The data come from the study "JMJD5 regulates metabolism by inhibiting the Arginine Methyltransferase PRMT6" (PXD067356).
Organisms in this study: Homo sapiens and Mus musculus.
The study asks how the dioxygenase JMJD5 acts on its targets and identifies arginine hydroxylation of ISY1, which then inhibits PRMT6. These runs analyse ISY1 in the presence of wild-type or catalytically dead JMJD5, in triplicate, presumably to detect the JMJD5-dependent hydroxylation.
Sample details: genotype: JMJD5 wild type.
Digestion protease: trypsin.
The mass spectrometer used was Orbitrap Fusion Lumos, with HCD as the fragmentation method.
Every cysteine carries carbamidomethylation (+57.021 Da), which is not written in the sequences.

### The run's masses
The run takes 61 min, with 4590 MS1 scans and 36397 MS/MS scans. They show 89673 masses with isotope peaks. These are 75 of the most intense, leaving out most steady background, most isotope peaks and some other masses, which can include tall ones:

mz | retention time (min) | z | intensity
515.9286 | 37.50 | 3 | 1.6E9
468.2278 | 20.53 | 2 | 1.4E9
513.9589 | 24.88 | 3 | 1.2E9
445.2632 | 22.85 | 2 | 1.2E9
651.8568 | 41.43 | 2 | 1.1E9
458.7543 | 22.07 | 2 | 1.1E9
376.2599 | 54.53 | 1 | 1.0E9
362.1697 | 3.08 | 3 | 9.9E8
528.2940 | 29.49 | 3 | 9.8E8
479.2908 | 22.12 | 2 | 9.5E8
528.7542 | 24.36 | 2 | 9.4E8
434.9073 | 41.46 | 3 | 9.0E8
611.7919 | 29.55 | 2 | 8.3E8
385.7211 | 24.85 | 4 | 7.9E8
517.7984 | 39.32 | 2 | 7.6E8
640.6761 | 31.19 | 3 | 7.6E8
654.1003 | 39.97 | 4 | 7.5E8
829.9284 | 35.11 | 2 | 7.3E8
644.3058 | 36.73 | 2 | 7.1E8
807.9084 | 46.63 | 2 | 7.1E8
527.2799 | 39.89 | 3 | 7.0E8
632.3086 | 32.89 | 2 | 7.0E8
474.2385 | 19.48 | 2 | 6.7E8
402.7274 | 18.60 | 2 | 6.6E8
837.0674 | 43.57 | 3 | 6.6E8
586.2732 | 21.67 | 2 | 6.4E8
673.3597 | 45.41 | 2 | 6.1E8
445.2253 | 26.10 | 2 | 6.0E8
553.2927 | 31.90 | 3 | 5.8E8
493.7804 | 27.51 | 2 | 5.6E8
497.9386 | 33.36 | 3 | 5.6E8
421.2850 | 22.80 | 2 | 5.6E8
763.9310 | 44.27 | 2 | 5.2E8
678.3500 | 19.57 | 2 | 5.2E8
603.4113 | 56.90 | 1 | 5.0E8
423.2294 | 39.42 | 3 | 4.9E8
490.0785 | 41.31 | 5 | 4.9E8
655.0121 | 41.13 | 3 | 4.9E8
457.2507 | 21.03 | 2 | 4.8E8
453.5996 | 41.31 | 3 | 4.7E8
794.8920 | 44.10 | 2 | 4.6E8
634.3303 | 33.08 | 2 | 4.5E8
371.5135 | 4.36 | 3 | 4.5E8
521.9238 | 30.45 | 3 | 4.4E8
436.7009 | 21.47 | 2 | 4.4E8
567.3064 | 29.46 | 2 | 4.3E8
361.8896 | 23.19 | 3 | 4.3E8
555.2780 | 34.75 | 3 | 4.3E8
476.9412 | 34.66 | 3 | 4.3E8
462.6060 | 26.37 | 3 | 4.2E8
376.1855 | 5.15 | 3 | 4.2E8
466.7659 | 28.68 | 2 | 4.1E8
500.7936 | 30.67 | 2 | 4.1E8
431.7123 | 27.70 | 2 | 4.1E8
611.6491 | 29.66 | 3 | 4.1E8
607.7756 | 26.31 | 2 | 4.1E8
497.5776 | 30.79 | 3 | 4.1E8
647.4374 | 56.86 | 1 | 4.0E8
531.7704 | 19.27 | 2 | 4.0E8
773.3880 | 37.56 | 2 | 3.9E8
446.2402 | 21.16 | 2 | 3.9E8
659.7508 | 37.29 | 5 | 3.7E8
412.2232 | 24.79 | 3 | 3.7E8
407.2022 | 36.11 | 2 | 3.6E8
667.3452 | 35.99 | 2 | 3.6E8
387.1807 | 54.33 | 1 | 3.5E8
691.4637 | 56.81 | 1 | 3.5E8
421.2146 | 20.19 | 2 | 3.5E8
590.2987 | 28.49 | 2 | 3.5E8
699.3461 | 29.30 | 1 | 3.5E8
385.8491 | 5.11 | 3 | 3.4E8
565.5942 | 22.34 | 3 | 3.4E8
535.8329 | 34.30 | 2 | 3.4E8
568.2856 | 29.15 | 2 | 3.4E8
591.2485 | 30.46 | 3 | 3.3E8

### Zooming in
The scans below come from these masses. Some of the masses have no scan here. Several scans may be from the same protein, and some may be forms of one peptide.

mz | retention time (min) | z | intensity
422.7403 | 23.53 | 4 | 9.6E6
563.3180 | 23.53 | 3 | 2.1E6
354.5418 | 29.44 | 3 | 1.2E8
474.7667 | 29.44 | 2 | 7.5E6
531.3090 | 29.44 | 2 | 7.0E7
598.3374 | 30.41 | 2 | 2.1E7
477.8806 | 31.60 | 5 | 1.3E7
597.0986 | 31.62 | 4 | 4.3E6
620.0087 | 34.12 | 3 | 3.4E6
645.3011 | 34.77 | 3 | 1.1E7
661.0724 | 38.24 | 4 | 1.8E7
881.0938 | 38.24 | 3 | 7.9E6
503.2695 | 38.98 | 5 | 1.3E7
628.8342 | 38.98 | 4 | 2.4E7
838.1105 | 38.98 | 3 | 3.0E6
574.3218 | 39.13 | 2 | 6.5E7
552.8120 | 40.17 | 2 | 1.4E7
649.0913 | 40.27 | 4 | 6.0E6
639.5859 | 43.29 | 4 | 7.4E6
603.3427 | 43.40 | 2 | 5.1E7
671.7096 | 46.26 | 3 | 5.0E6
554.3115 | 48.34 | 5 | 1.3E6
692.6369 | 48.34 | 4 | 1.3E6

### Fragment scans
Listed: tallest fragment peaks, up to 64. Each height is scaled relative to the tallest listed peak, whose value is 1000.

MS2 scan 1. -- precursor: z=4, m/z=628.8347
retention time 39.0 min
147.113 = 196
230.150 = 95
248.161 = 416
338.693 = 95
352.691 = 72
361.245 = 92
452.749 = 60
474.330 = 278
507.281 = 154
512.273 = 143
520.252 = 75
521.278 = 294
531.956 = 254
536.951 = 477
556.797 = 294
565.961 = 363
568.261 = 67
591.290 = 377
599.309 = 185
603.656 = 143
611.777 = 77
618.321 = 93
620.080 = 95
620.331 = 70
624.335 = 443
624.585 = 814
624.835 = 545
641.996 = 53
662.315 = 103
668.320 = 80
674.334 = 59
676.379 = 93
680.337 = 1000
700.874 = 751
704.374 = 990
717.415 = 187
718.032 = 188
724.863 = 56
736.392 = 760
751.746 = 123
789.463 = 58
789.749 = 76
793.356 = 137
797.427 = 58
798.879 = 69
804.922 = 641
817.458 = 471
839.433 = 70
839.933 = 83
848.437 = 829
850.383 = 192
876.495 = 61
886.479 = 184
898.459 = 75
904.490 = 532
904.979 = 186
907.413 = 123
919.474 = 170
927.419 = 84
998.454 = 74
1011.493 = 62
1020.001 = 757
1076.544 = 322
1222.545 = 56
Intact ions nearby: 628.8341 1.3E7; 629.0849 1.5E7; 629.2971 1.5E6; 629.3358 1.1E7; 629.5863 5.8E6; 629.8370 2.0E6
Assigned peaks: [(147.113, "y1+ +K"), (248.161, "y2+ +T"), (361.245, "y3+ +L"), (474.330, "y4+ +L"), (717.415, "y7+ +GAD"), (919.474, "y9+ +SD"), (700.874, "y13++"), (736.392, "y14++ +A"), (804.922, "y15++ +H"), (536.951, "y15+++"), (848.437, "y16++ +S"), (565.961, "y16+++"), (904.979, "y17++ +L"), (603.656, "y17+++"), (520.252, "b4+"), (591.290, "b5+ +A"), (704.374, "b6+ +L"), (352.691, "b6++"), (817.458, "b7+ +L"), (904.490, "b8+ +S"), (452.749, "b8++"), (521.278, "b9++ +H"), (556.797, "b10++ +A"), (797.427, "b14++"), (531.956, "b14+++"), (898.459, "b16++ +SD"), (599.309, "b16+++"), (618.321, "b17+++ +G"), (641.996, "b18+++ +A"), (1020.001, "b19++ +D"), (680.337, "b19+++"), (1076.544, "b20++ +L"), (718.032, "b20+++"), (230.150, "y2-H2O+"), (839.433, "y16-H2O++"), (839.933, "y16-NH3++"), (886.479, "b8-H2O+"), (512.273, "b9-H2O++"), (1011.493, "b19-NH3++"), (676.379, "a6+"), (789.463, "a7+"), (876.495, "a8+"), (624.335, "parent-H2O++++"), (624.585, "parent-NH3++++"), (624.835, "parent-NH3++++ 13C")]
Putative peptide: YRAEALLSHAPRLDSDGADLLTK
ID confidence: confident
Other candidates: none found

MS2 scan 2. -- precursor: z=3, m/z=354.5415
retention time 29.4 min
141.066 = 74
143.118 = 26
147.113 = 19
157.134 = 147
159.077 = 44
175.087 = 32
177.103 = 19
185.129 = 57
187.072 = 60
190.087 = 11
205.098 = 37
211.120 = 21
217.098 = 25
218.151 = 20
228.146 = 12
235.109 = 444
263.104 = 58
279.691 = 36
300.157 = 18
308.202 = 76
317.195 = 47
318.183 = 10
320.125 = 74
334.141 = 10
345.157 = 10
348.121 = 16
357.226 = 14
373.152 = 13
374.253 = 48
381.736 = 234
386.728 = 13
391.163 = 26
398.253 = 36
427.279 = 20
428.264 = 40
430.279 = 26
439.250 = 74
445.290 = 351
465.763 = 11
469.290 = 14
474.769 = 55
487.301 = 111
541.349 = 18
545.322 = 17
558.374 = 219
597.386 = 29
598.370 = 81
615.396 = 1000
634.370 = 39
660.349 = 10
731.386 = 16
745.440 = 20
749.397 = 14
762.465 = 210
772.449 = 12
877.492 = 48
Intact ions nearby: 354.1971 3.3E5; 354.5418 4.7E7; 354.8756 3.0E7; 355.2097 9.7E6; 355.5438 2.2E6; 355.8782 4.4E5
Assigned peaks: [(147.113, "y1+ +K"), (218.151, "y2+ +A"), (374.253, "y3+ +R"), (445.290, "y4+ +A"), (558.374, "y5+ +L"), (279.691, "y5++"), (615.396, "y6+ +G"), (308.202, "y6++"), (762.465, "y7+ +F"), (381.736, "y7++"), (877.492, "y8+ +D"), (439.250, "y8++"), (474.769, "y9++ +A"), (185.129, "b2+ +LA"), (300.157, "b3+ +D"), (357.226, "y3-NH3+"), (427.279, "y4-H2O+"), (428.264, "y4-NH3+"), (541.349, "y5-NH3+"), (598.370, "y6-NH3+"), (745.440, "y7-NH3+"), (465.763, "y9-H2O++"), (157.134, "a2+"), (159.077, "AD-CO internal"), (177.103, "FG-CO internal"), (187.072, "AD internal"), (205.098, "FG internal"), (228.146, "AR internal"), (235.109, "DF-CO internal"), (263.104, "DF internal"), (318.183, "FGL internal"), (320.125, "DFG internal"), (334.141, "ADF internal"), (391.163, "ADFG internal"), (398.253, "GLAR internal")]
Putative peptide: LADFGLARAK
ID confidence: confident
Other candidates: none found

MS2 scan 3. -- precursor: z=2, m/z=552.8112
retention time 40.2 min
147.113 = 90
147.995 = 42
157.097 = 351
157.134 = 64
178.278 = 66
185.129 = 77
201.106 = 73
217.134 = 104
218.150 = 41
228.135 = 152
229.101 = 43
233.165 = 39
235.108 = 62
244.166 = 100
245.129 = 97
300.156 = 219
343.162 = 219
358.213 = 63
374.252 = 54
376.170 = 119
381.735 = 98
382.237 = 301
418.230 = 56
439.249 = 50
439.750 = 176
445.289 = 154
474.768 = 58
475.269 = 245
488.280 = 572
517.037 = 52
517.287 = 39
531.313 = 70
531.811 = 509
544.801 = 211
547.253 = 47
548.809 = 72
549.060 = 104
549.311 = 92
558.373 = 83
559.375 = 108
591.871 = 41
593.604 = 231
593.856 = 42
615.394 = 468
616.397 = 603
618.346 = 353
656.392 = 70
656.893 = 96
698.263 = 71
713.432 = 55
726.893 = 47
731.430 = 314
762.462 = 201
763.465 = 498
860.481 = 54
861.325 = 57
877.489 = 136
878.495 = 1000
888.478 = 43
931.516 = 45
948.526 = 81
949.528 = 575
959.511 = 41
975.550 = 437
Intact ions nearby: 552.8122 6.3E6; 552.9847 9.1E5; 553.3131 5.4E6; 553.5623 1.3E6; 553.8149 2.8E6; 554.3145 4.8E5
Against scan 2, the neutral mass is about 43.01 Da heavier. The peaks in common include that scan's y4+, y5+, y6+, y7+, y7++, y8+, y8++ and y9++. Moved by the same mass: scan 2's b2+ to 228.135, b3+ to 343.162.
Assigned peaks: [(147.113, "y1+ +K"), (218.150, "y2+ +A"), (374.252, "y3+ +R"), (445.289, "y4+ +A"), (558.373, "y5+ +L"), (615.394, "y6+ +G"), (762.462, "y7+ +F"), (381.735, "y7++"), (877.489, "y8+ +D"), (439.249, "y8++"), (948.526, "y9+ +A"), (474.768, "y9++"), (157.097, "b1+ +[Carbamyl]-L"), (228.135, "b2+ +A"), (343.162, "b3+ +D"), (547.253, "b5+ +FG")]
Putative peptide: [Carbamyl]-LADFGLARAK
ID confidence: probable
Other candidates: none found

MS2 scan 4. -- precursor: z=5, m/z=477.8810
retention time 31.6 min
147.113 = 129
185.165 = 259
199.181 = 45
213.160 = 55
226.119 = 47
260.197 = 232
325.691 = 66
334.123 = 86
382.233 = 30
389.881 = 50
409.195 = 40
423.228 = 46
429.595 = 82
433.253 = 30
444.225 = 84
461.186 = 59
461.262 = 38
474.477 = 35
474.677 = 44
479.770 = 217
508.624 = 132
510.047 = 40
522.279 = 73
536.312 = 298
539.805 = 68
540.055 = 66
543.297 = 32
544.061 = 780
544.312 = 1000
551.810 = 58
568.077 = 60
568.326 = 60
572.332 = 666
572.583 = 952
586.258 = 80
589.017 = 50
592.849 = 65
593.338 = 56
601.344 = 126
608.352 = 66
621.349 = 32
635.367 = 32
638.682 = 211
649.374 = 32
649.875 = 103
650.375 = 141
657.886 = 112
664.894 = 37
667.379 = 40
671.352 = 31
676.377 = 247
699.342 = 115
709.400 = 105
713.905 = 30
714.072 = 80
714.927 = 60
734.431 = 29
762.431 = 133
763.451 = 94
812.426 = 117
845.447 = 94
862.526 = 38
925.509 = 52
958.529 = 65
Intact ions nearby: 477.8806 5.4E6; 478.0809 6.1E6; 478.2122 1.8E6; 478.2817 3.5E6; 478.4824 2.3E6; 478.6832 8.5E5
Assigned peaks: [(147.113, "y1+ +K"), (260.197, "y2+ +L"), (845.447, "y7+"), (423.228, "y7++"), (958.529, "y8+ +I"), (479.770, "y8++"), (536.312, "y9++ +L"), (592.849, "y10++ +L"), (649.875, "y11++ +N"), (713.905, "y12++ +Q"), (762.431, "y13++ +P"), (508.624, "y13+++"), (589.017, "y15+++ +LK"), (213.160, "b2+ +VL"), (621.349, "b5+ +HRD"), (734.431, "b6+ +L"), (862.526, "b7+ +K"), (601.344, "b10++ +PQN"), (657.886, "b11++ +L"), (709.400, "b18+++"), (649.374, "b11-NH3++"), (185.165, "a2+"), (474.477, "parent-NH3^5"), (226.119, "PQ internal"), (409.195, "HRD internal"), (522.279, "LHRD internal"), (474.677, "parent-NH3^5 13C"), (650.375, "y11++ 13C")]
Putative peptide: VLHRDLKPQNLLINERGELK
ID confidence: confident
Other candidates: none found

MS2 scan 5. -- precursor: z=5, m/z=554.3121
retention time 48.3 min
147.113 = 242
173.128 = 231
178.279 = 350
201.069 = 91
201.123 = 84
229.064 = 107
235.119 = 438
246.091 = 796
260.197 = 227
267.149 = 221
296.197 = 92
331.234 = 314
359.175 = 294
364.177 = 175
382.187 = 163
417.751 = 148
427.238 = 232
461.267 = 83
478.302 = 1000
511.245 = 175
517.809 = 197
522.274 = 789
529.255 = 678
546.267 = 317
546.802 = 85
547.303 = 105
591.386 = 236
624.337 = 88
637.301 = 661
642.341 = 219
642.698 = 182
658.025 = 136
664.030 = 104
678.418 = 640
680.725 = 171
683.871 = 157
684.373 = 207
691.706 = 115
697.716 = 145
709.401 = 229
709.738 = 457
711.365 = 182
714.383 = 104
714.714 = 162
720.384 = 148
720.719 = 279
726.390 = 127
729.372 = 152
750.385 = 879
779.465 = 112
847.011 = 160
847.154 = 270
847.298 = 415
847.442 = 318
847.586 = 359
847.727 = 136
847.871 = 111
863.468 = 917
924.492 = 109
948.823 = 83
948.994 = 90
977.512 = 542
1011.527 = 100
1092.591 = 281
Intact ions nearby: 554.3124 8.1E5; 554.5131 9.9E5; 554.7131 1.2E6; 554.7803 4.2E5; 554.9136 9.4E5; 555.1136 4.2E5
Assigned peaks: [(147.113, "y1+ +K"), (260.197, "y2+ +L"), (331.234, "y3+ +A"), (478.302, "y4+ +F"), (591.386, "y5+ +I"), (296.197, "y5++"), (678.418, "y6+ +S"), (779.465, "y7+ +T"), (1092.591, "y10+ +PDT"), (546.802, "y10++"), (642.698, "y17+++"), (709.401, "y19+++ +SL"), (235.119, "b2+ +HP"), (382.187, "b3+ +F"), (529.255, "b4+ +F"), (642.341, "b5+ +L"), (729.372, "b6+ +S"), (726.390, "b19+++"), (364.177, "b3-H2O+"), (511.245, "b4-H2O+"), (711.365, "b6-H2O+"), (547.303, "y10++ 13C"), (709.738, "y19+++ 13C")]
Putative peptide: HPFFLSLGERIHKLPDTTSIFALK
ID confidence: confident
Other candidates: none found

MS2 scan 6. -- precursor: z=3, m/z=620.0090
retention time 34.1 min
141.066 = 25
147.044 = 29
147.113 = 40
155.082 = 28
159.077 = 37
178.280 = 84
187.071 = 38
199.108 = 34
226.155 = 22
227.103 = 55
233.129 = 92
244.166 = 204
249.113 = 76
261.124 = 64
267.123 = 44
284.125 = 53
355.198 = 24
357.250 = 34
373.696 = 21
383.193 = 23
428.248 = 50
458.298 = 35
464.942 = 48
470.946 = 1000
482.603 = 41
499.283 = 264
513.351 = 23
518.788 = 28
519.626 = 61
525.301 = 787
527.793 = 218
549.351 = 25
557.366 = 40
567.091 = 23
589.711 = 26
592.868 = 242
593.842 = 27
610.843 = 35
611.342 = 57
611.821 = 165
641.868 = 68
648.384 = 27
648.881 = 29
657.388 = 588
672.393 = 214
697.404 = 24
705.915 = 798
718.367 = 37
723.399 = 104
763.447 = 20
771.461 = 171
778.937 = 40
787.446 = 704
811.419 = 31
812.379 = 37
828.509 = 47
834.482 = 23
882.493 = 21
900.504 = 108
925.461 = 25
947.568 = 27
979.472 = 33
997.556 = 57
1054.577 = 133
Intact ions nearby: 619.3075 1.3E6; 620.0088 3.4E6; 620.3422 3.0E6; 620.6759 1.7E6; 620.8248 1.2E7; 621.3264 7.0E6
Assigned peaks: -
Putative peptide: no confident match

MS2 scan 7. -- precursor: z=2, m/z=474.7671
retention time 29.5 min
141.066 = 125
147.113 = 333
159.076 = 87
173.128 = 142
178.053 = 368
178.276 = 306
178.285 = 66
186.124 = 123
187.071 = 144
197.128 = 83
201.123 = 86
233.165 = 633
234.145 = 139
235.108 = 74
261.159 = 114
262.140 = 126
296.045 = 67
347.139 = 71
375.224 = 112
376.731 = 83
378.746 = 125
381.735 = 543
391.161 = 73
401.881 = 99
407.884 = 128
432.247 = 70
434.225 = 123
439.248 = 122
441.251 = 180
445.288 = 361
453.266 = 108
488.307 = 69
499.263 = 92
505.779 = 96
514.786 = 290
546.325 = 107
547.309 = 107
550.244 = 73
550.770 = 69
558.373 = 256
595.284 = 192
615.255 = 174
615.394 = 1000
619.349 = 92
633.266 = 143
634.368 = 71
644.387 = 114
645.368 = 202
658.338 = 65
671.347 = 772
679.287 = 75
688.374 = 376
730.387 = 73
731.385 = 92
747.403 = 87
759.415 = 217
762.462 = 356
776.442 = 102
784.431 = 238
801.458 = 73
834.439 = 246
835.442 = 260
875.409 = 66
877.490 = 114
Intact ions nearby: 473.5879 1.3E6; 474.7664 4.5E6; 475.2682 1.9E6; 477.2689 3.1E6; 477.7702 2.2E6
Compared with scan 2, the neutral mass is about 113.08 Da lighter. The two peak together, so the shorter may have broken off the longer in the ion source. Recurring here: scan 2's y1+, y4+, y5+, y6+, y7+, y7++, y8+ and y8++. Shifted by that mass: that scan's b3+ to 187.071 (b2+ here).
Assigned peaks: [(147.113, "y1+ +K"), (445.288, "y4+ +ARA"), (558.373, "y5+ +L"), (615.394, "y6+ +G"), (762.462, "y7+ +F"), (381.735, "y7++"), (877.490, "y8+ +D"), (439.248, "y8++"), (187.071, "b2+ +AD"), (391.161, "b4+ +FG"), (731.385, "b7+ +LAR"), (201.123, "y2-NH3+"), (159.076, "a2+")]
Putative peptide: ADFGLARAK
ID confidence: confident
Other candidates: none found

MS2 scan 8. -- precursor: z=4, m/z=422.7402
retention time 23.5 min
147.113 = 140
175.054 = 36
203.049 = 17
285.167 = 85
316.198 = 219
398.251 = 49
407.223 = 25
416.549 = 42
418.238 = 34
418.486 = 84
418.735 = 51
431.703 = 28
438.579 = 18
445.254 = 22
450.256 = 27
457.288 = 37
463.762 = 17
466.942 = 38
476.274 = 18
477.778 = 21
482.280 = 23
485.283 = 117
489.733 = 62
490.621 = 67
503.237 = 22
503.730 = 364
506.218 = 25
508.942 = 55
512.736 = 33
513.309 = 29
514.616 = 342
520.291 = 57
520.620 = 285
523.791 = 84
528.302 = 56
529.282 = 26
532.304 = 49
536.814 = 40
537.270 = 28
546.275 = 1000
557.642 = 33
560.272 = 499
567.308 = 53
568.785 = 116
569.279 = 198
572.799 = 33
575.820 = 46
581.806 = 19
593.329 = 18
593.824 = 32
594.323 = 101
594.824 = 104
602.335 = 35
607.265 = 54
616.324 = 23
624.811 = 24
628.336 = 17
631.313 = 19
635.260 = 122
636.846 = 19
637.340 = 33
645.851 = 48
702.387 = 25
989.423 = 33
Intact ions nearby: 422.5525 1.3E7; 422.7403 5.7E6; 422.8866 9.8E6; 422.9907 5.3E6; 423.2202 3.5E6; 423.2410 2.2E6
Assigned peaks: [(147.113, "y1+ +K"), (702.387, "y7+"), (536.814, "y10++ +TLR"), (602.335, "y11++ +M"), (645.851, "y12++ +S"), (285.167, "b2+ +RQ"), (398.251, "b3+ +L"), (485.283, "b4+ +S"), (616.324, "b5+ +M"), (438.579, "b12+++"), (476.274, "b13+++ +I"), (514.616, "b14+++ +D"), (628.336, "y6-NH3+"), (477.778, "y9-NH3++"), (528.302, "y10-NH3++"), (593.329, "y11-H2O++"), (593.824, "y11-NH3++"), (636.846, "y12-H2O++"), (637.340, "y12-NH3++"), (407.223, "b7-NH3++"), (457.288, "a4+"), (418.238, "parent-H2O++++"), (418.486, "parent-NH3++++"), (418.735, "parent-NH3++++ 13C")]
Putative peptide: RQLSMTLRGGRGIDK
ID confidence: confident
Other candidates: none found

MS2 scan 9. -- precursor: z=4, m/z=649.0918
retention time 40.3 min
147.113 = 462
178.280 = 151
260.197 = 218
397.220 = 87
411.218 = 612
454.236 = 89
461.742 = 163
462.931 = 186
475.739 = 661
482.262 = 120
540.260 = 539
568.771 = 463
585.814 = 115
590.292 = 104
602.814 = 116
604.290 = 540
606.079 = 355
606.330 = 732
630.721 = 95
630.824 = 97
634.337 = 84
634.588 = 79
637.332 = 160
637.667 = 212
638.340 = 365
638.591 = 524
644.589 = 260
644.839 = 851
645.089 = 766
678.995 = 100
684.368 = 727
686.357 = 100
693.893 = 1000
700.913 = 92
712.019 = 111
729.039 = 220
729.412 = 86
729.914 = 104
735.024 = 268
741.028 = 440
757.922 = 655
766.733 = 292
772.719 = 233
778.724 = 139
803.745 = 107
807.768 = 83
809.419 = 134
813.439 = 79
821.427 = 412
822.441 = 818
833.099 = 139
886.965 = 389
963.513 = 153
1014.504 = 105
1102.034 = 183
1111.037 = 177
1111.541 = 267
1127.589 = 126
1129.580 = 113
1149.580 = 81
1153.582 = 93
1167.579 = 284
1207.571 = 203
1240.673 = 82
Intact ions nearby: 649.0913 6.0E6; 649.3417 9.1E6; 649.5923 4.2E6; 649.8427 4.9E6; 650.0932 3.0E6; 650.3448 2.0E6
Assigned peaks: [(147.113, "y1+ +K"), (260.197, "y2+ +L"), (693.893, "y12++"), (462.931, "y12+++"), (729.412, "y13++ +A"), (757.922, "y14++ +G"), (822.441, "y15++ +E"), (886.965, "y16++ +E"), (637.332, "y17+++ +H"), (807.768, "y21+++"), (606.079, "y21++++"), (684.368, "b5+"), (821.427, "b6+ +H"), (411.218, "b6++"), (475.739, "b7++ +E"), (540.260, "b8++ +E"), (568.771, "b9++ +G"), (1207.571, "b10+ +A"), (604.290, "b10++"), (678.995, "b17+++"), (712.019, "b18+++ +V"), (1111.037, "b19++ +S"), (741.028, "b19+++"), (1167.579, "b20++ +L"), (778.724, "b20+++"), (813.439, "y15-H2O++"), (1102.034, "b19-H2O++"), (644.589, "parent-H2O++++"), (644.839, "parent-NH3++++"), (606.330, "y21++++ 13C"), (637.667, "y17+++ 13C"), (645.089, "parent-NH3++++ 13C"), (729.914, "y13++ 13C"), (1111.541, "b19++ 13C")]
Putative peptide: [Carbamyl]-EIRLEHEEGAPCTAIREVSLLK
ID confidence: possible
Other candidates: none found

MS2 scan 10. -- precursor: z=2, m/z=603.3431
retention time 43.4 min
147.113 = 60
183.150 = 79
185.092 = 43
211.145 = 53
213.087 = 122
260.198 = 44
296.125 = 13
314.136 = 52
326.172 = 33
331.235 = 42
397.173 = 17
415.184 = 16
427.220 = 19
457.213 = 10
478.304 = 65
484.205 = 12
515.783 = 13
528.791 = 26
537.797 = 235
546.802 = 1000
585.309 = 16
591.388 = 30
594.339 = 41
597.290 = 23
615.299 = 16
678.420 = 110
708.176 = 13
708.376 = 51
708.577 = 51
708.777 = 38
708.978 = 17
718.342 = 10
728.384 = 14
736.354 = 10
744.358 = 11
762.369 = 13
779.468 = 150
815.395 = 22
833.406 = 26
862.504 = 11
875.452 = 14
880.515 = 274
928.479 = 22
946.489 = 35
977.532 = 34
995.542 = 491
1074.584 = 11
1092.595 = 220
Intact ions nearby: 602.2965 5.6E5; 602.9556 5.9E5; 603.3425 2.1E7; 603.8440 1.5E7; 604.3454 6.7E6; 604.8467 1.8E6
Against scan 5, the neutral mass is about 1561.85 Da lighter. Shared peaks include that scan's y2+, y3+, y4+, y5+, y6+, y7+, y10+ and y10++.
Assigned peaks: [(147.113, "y1+ +K"), (260.198, "y2+ +L"), (331.235, "y3+ +A"), (478.304, "y4+ +F"), (591.388, "y5+ +I"), (678.420, "y6+ +S"), (779.468, "y7+ +T"), (880.515, "y8+ +T"), (995.542, "y9+ +D"), (1092.595, "y10+ +P"), (546.802, "y10++"), (211.145, "b2+ +LP"), (326.172, "b3+ +D"), (427.220, "b4+ +T"), (615.299, "b6+ +TS"), (728.384, "b7+ +I"), (875.452, "b8+ +F"), (946.489, "b9+ +A"), (862.504, "y8-H2O+"), (977.532, "y9-H2O+"), (1074.584, "y10-H2O+"), (537.797, "y10-H2O++"), (597.290, "b6-H2O+"), (928.479, "b9-H2O+"), (183.150, "a2+"), (594.339, "parent-H2O++"), (185.092, "PD-CO internal"), (213.087, "PD internal"), (296.125, "PDT-H2O internal"), (314.136, "PDT internal"), (415.184, "PDTT internal")]
Putative peptide: LPDTTSIFALK
ID confidence: confident
Other candidates: none found

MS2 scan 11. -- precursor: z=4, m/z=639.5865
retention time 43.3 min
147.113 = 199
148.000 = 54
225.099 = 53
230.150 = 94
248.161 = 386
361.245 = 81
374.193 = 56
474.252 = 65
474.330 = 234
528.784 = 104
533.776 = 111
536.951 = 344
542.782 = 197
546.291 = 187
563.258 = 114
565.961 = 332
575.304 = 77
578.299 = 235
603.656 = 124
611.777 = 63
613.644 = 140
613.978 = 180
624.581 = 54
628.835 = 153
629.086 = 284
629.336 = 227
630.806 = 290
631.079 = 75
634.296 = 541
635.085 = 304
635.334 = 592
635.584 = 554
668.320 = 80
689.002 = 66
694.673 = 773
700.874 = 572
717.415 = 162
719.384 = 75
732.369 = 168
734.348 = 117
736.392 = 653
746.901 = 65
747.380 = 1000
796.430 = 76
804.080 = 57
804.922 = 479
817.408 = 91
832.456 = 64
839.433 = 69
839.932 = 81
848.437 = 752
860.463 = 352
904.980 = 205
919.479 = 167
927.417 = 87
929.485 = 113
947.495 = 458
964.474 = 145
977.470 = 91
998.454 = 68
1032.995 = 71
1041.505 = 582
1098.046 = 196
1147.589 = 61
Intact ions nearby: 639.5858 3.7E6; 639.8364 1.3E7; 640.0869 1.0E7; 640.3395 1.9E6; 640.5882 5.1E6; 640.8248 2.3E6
Compared with scan 1, this peptide measures about 43.01 Da heavier. The peaks in common include that scan's y13++, y14++, y15++, y15+++, y16++, y16+++, y17++ and y17+++. Shifted by that mass, divided by the ion's charge: scan 1's b4+ to 563.258, b5+ to 634.296, b6+ to 747.380, b6++ to 374.193, b7+ to 860.463.
Assigned peaks: [(147.113, "y1+ +K"), (248.161, "y2+ +T"), (361.245, "y3+ +L"), (474.330, "y4+ +L"), (717.415, "y7+ +GAD"), (919.479, "y9+ +SD"), (1147.589, "y11+ +LD"), (700.874, "y13++ +PR"), (736.392, "y14++ +A"), (804.922, "y15++ +H"), (536.951, "y15+++"), (848.437, "y16++ +S"), (565.961, "y16+++"), (904.980, "y17++ +L"), (603.656, "y17+++"), (563.258, "b4+"), (634.296, "b5+ +A"), (747.380, "b6+ +L"), (374.193, "b6++"), (860.463, "b7+ +L"), (947.495, "b8+ +S"), (474.252, "b8++"), (542.782, "b9++ +H"), (578.299, "b10++ +A"), (546.291, "b14+++"), (575.304, "b15+++ +S"), (613.644, "b16+++ +D"), (1041.505, "b19++ +GAD"), (694.673, "b19+++"), (1098.046, "b20++ +L"), (732.369, "b20+++"), (230.150, "y2-H2O+"), (839.433, "y16-H2O++"), (839.932, "y16-NH3++"), (929.485, "b8-H2O+"), (533.776, "b9-H2O++"), (1032.995, "b19-NH3++"), (719.384, "a6+"), (635.085, "parent-H2O++++"), (635.334, "parent-NH3++++"), (225.099, "SH internal"), (613.978, "b16+++ 13C"), (635.584, "parent-NH3++++ 13C")]
Putative peptide: [Carbamyl]-YRAEALLSHAPRLDSDGADLLTK
ID confidence: possible
Other candidates: none found

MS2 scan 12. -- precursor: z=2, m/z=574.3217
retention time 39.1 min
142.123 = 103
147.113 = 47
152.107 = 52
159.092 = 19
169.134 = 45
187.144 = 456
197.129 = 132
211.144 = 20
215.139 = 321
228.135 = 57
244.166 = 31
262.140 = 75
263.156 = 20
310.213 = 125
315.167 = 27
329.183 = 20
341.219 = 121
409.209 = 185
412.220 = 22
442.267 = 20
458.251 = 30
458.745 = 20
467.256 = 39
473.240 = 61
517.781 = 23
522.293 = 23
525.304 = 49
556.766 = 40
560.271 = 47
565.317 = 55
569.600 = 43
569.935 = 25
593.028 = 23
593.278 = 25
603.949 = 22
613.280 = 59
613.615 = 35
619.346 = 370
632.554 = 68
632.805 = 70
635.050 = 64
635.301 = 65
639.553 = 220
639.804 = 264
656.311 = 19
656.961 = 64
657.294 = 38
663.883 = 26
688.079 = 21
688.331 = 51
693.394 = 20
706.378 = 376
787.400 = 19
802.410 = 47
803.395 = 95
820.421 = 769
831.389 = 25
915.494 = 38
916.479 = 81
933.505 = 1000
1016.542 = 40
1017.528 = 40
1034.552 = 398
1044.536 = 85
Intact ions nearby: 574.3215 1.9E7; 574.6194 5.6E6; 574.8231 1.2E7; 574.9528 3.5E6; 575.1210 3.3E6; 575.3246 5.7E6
Assigned peaks: [(147.113, "y1+ +K"), (262.140, "y2+ +D"), (409.209, "y3+ +F"), (522.293, "y4+ +I"), (619.346, "y5+ +P"), (706.378, "y6+ +S"), (820.421, "y7+ +N"), (933.505, "y8+ +L"), (467.256, "y8++"), (1034.552, "y9+ +T"), (517.781, "y9++"), (215.139, "b2+ +LT"), (442.267, "b4+ +LN"), (802.410, "y7-H2O+"), (803.395, "y7-NH3+"), (915.494, "y8-H2O+"), (916.479, "y8-NH3+"), (458.251, "y8-H2O++"), (458.745, "y8-NH3++"), (1016.542, "y9-H2O+"), (1017.528, "y9-NH3+"), (197.129, "b2-H2O+"), (310.213, "b3-H2O+"), (187.144, "a2+"), (565.317, "parent-H2O++"), (211.144, "PI internal"), (228.135, "LN internal"), (315.167, "LNS internal"), (329.183, "TLN internal"), (412.220, "LNSP internal"), (473.240, "PIFD internal")]
Putative peptide: LTLNSPIFDK
ID confidence: confident
Other candidates: none found

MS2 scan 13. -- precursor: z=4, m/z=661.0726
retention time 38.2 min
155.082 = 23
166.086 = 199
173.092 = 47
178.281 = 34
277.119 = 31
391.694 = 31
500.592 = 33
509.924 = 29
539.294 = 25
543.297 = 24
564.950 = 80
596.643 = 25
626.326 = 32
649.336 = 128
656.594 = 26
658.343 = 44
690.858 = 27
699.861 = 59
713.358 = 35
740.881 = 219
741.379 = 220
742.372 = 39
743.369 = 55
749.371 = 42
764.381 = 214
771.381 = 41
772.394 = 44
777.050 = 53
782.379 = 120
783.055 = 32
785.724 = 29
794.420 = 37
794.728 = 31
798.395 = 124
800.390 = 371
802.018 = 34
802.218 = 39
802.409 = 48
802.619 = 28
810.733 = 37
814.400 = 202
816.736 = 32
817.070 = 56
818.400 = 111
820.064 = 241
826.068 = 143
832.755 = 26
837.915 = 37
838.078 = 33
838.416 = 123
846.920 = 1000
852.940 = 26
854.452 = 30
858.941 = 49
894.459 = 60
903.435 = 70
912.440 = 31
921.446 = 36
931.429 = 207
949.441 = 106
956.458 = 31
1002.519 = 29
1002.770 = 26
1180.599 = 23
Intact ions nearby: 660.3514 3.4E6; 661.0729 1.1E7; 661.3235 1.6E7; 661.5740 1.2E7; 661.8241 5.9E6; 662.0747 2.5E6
Assigned peaks: [(166.086, "y1+ +F"), (1180.599, "y10+"), (740.881, "y13++ +SGR"), (798.395, "y14++ +D"), (846.920, "y15++ +P"), (564.950, "y15+++"), (912.440, "y16++ +M"), (814.400, "y22+++"), (838.078, "y23+++ +A"), (818.400, "b8+"), (949.441, "b9+ +M"), (749.371, "b21+++"), (783.055, "b22+++ +T"), (826.068, "b23+++ +E"), (277.119, "y2-H2O+"), (837.915, "y15-H2O++"), (838.416, "y15-NH3++"), (903.435, "y16-H2O++"), (539.294, "b5-H2O+"), (626.326, "b6-H2O+"), (713.358, "b7-H2O+"), (800.390, "b8-H2O+"), (931.429, "b9-H2O+"), (173.092, "a2+"), (921.446, "a9+"), (741.379, "y13++ 13C")]
Putative peptide: EASLRSSSMPDSGRPAFRVVDTEF
ID confidence: probable
Other candidates: none found

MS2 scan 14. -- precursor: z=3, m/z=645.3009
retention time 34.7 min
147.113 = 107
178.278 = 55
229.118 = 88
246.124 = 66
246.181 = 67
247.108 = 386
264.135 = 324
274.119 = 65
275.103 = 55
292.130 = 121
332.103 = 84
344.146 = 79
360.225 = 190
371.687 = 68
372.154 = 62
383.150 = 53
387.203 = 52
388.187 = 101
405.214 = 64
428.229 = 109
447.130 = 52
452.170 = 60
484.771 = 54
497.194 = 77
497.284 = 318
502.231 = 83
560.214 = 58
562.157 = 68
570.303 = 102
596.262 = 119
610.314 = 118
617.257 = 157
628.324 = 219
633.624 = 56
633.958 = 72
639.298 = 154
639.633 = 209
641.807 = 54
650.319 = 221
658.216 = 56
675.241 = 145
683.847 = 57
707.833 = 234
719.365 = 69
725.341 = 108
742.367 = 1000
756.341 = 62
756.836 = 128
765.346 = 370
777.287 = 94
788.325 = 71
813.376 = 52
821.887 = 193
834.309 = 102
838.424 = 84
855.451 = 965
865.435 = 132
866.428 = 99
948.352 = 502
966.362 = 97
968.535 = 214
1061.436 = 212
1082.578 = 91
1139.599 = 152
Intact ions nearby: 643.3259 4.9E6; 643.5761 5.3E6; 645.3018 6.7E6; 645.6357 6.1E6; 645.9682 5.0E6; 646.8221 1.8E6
Assigned peaks: [(147.113, "y1+ +K"), (246.181, "y2+ +V"), (360.225, "y3+ +N"), (497.284, "y4+ +H"), (628.324, "y5+ +M"), (742.367, "y6+ +N"), (371.687, "y6++"), (855.451, "y7+ +I"), (428.229, "y7++"), (968.535, "y8+ +I"), (484.771, "y8++"), (1082.578, "y9+ +N"), (1139.599, "y10+ +G"), (570.303, "y10++"), (650.319, "y11++ +C"), (707.833, "y12++ +D"), (765.346, "y13++ +D"), (821.887, "y14++ +L"), (292.130, "b2+ +QY"), (405.214, "b3+ +L"), (966.362, "b8+"), (725.341, "y6-NH3+"), (838.424, "y7-NH3+"), (641.807, "y11-NH3++"), (756.341, "y13-H2O++"), (756.836, "y13-NH3++"), (813.376, "y14-NH3++"), (274.119, "b2-H2O+"), (275.103, "b2-NH3+"), (387.203, "b3-H2O+"), (388.187, "b3-NH3+"), (502.231, "b4-H2O+"), (617.257, "b5-H2O+"), (777.287, "b6-H2O+"), (834.309, "b7-H2O+"), (948.352, "b8-H2O+"), (1061.436, "b9-H2O+"), (264.135, "a2+"), (639.298, "parent-H2O+++"), (639.633, "parent-NH3+++"), (229.118, "LD internal"), (332.103, "CGN internal"), (344.146, "LDD internal"), (383.150, "NMH internal"), (447.130, "DCGN internal"), (497.194, "NMHN internal")]
Putative peptide: QYLDDCGNIINMHNVK
ID confidence: confident
Other candidates: none found

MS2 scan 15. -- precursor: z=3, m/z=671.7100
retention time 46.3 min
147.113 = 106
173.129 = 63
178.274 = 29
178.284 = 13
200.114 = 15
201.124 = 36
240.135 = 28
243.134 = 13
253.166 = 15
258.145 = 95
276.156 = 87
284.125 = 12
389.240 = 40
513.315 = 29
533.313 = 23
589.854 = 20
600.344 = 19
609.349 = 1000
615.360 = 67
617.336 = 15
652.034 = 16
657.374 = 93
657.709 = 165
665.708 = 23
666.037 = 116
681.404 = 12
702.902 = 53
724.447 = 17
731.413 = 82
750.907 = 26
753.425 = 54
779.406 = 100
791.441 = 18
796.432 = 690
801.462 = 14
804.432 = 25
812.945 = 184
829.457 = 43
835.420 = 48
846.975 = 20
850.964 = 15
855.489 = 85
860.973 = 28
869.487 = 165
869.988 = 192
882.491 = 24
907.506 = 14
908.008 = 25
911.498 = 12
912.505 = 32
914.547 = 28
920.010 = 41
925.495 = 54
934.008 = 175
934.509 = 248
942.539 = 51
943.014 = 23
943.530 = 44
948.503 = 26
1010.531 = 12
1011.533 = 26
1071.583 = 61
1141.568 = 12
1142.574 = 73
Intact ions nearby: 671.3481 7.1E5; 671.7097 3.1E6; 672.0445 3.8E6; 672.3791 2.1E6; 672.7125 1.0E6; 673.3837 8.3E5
Assigned peaks: [(147.113, "y1+ +K"), (276.156, "y2+ +E"), (389.240, "y3+ +L"), (835.420, "y7+"), (948.503, "y8+ +L"), (609.349, "y10++ +IR"), (750.907, "y13++ +PAD"), (850.964, "y15++ +SL"), (907.506, "y16++ +L"), (200.114, "b1+ +[Carbamyl]-R"), (513.315, "b4+ +LSL"), (681.404, "b6+ +PA"), (796.432, "b7+ +D"), (533.313, "b9++ +IR"), (589.854, "b10++ +L"), (702.902, "b12++ +PE"), (731.413, "b13++ +G"), (812.945, "b14++ +Y"), (869.487, "b15++ +L"), (934.008, "b16++ +E"), (258.145, "y2-H2O+"), (600.344, "y10-H2O++"), (779.406, "b7-NH3+"), (804.432, "b14-NH3++"), (860.973, "b15-NH3++"), (925.495, "b16-NH3++"), (665.708, "parent-H2O+++"), (666.037, "parent-NH3+++"), (173.129, "LS-CO internal"), (201.124, "LS internal"), (243.134, "LE internal"), (284.125, "PAD internal"), (869.988, "b15++ 13C"), (908.008, "y16++ 13C"), (934.509, "b16++ 13C")]
Putative peptide: [Carbamyl]-RLSLPADIRLPEGYLEK
ID confidence: likely
Other candidates: none found

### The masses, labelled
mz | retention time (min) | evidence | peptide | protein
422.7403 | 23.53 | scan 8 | RQLSMTLRGGRGIDK | CDK16
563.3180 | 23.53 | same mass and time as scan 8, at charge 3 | RQLSMTLRGGRGIDK | CDK16
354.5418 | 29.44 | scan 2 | LADFGLARAK | CDK16 (or a close relative)
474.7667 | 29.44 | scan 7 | ADFGLARAK | CDK16 (or a close relative)
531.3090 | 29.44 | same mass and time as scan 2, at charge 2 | LADFGLARAK | CDK16 (or a close relative)
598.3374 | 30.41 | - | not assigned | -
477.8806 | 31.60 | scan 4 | VLHRDLKPQNLLINERGELK | CDK16 (or a close relative)
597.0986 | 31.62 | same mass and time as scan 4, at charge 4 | VLHRDLKPQNLLINERGELK | CDK16 (or a close relative)
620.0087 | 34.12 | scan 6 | not assigned | -
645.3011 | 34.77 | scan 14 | QYLDDCGNIINMHNVK | CDK16
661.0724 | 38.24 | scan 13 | EASLRSSSMPDSGRPAFRVVDTEF | CDK16
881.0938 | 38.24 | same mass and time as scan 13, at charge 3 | EASLRSSSMPDSGRPAFRVVDTEF | CDK16
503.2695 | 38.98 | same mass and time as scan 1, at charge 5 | YRAEALLSHAPRLDSDGADLLTK | CDK16
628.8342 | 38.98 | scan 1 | YRAEALLSHAPRLDSDGADLLTK | CDK16
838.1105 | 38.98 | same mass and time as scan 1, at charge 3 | YRAEALLSHAPRLDSDGADLLTK | CDK16
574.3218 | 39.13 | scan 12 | LTLNSPIFDK | CDK16
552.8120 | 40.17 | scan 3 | [Carbamyl]-LADFGLARAK | CDK16 (or a close relative)
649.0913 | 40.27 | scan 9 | [Carbamyl]-EIRLEHEEGAPCTAIREVSLLK (uncertain) | CDK16 (or a close relative), if the peptide is right
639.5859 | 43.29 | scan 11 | [Carbamyl]-YRAEALLSHAPRLDSDGADLLTK (uncertain) | CDK16, if the peptide is right
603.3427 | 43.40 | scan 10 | LPDTTSIFALK | CDK16
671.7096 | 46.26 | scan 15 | [Carbamyl]-RLSLPADIRLPEGYLEK (uncertain) | CDK16, if the peptide is right
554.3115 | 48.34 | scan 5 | HPFFLSLGERIHKLPDTTSIFALK | CDK16
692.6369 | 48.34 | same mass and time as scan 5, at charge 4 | HPFFLSLGERIHKLPDTTSIFALK | CDK16

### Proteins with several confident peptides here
- Scans 1, 2, 3, 4, 5, 7, 8, 10, 12, 13 and 14: 10 peptides of Cyclin-dependent kinase 16 (CDK16, Q00536). These scans cover residues 9-23, 134-143, 249-264, 282-311, 403-425, 443-466 and 473-496 of its 496 residues. 3 of the peptides could also come from a close relative. Scans 9, 11 and 15 may belong here too.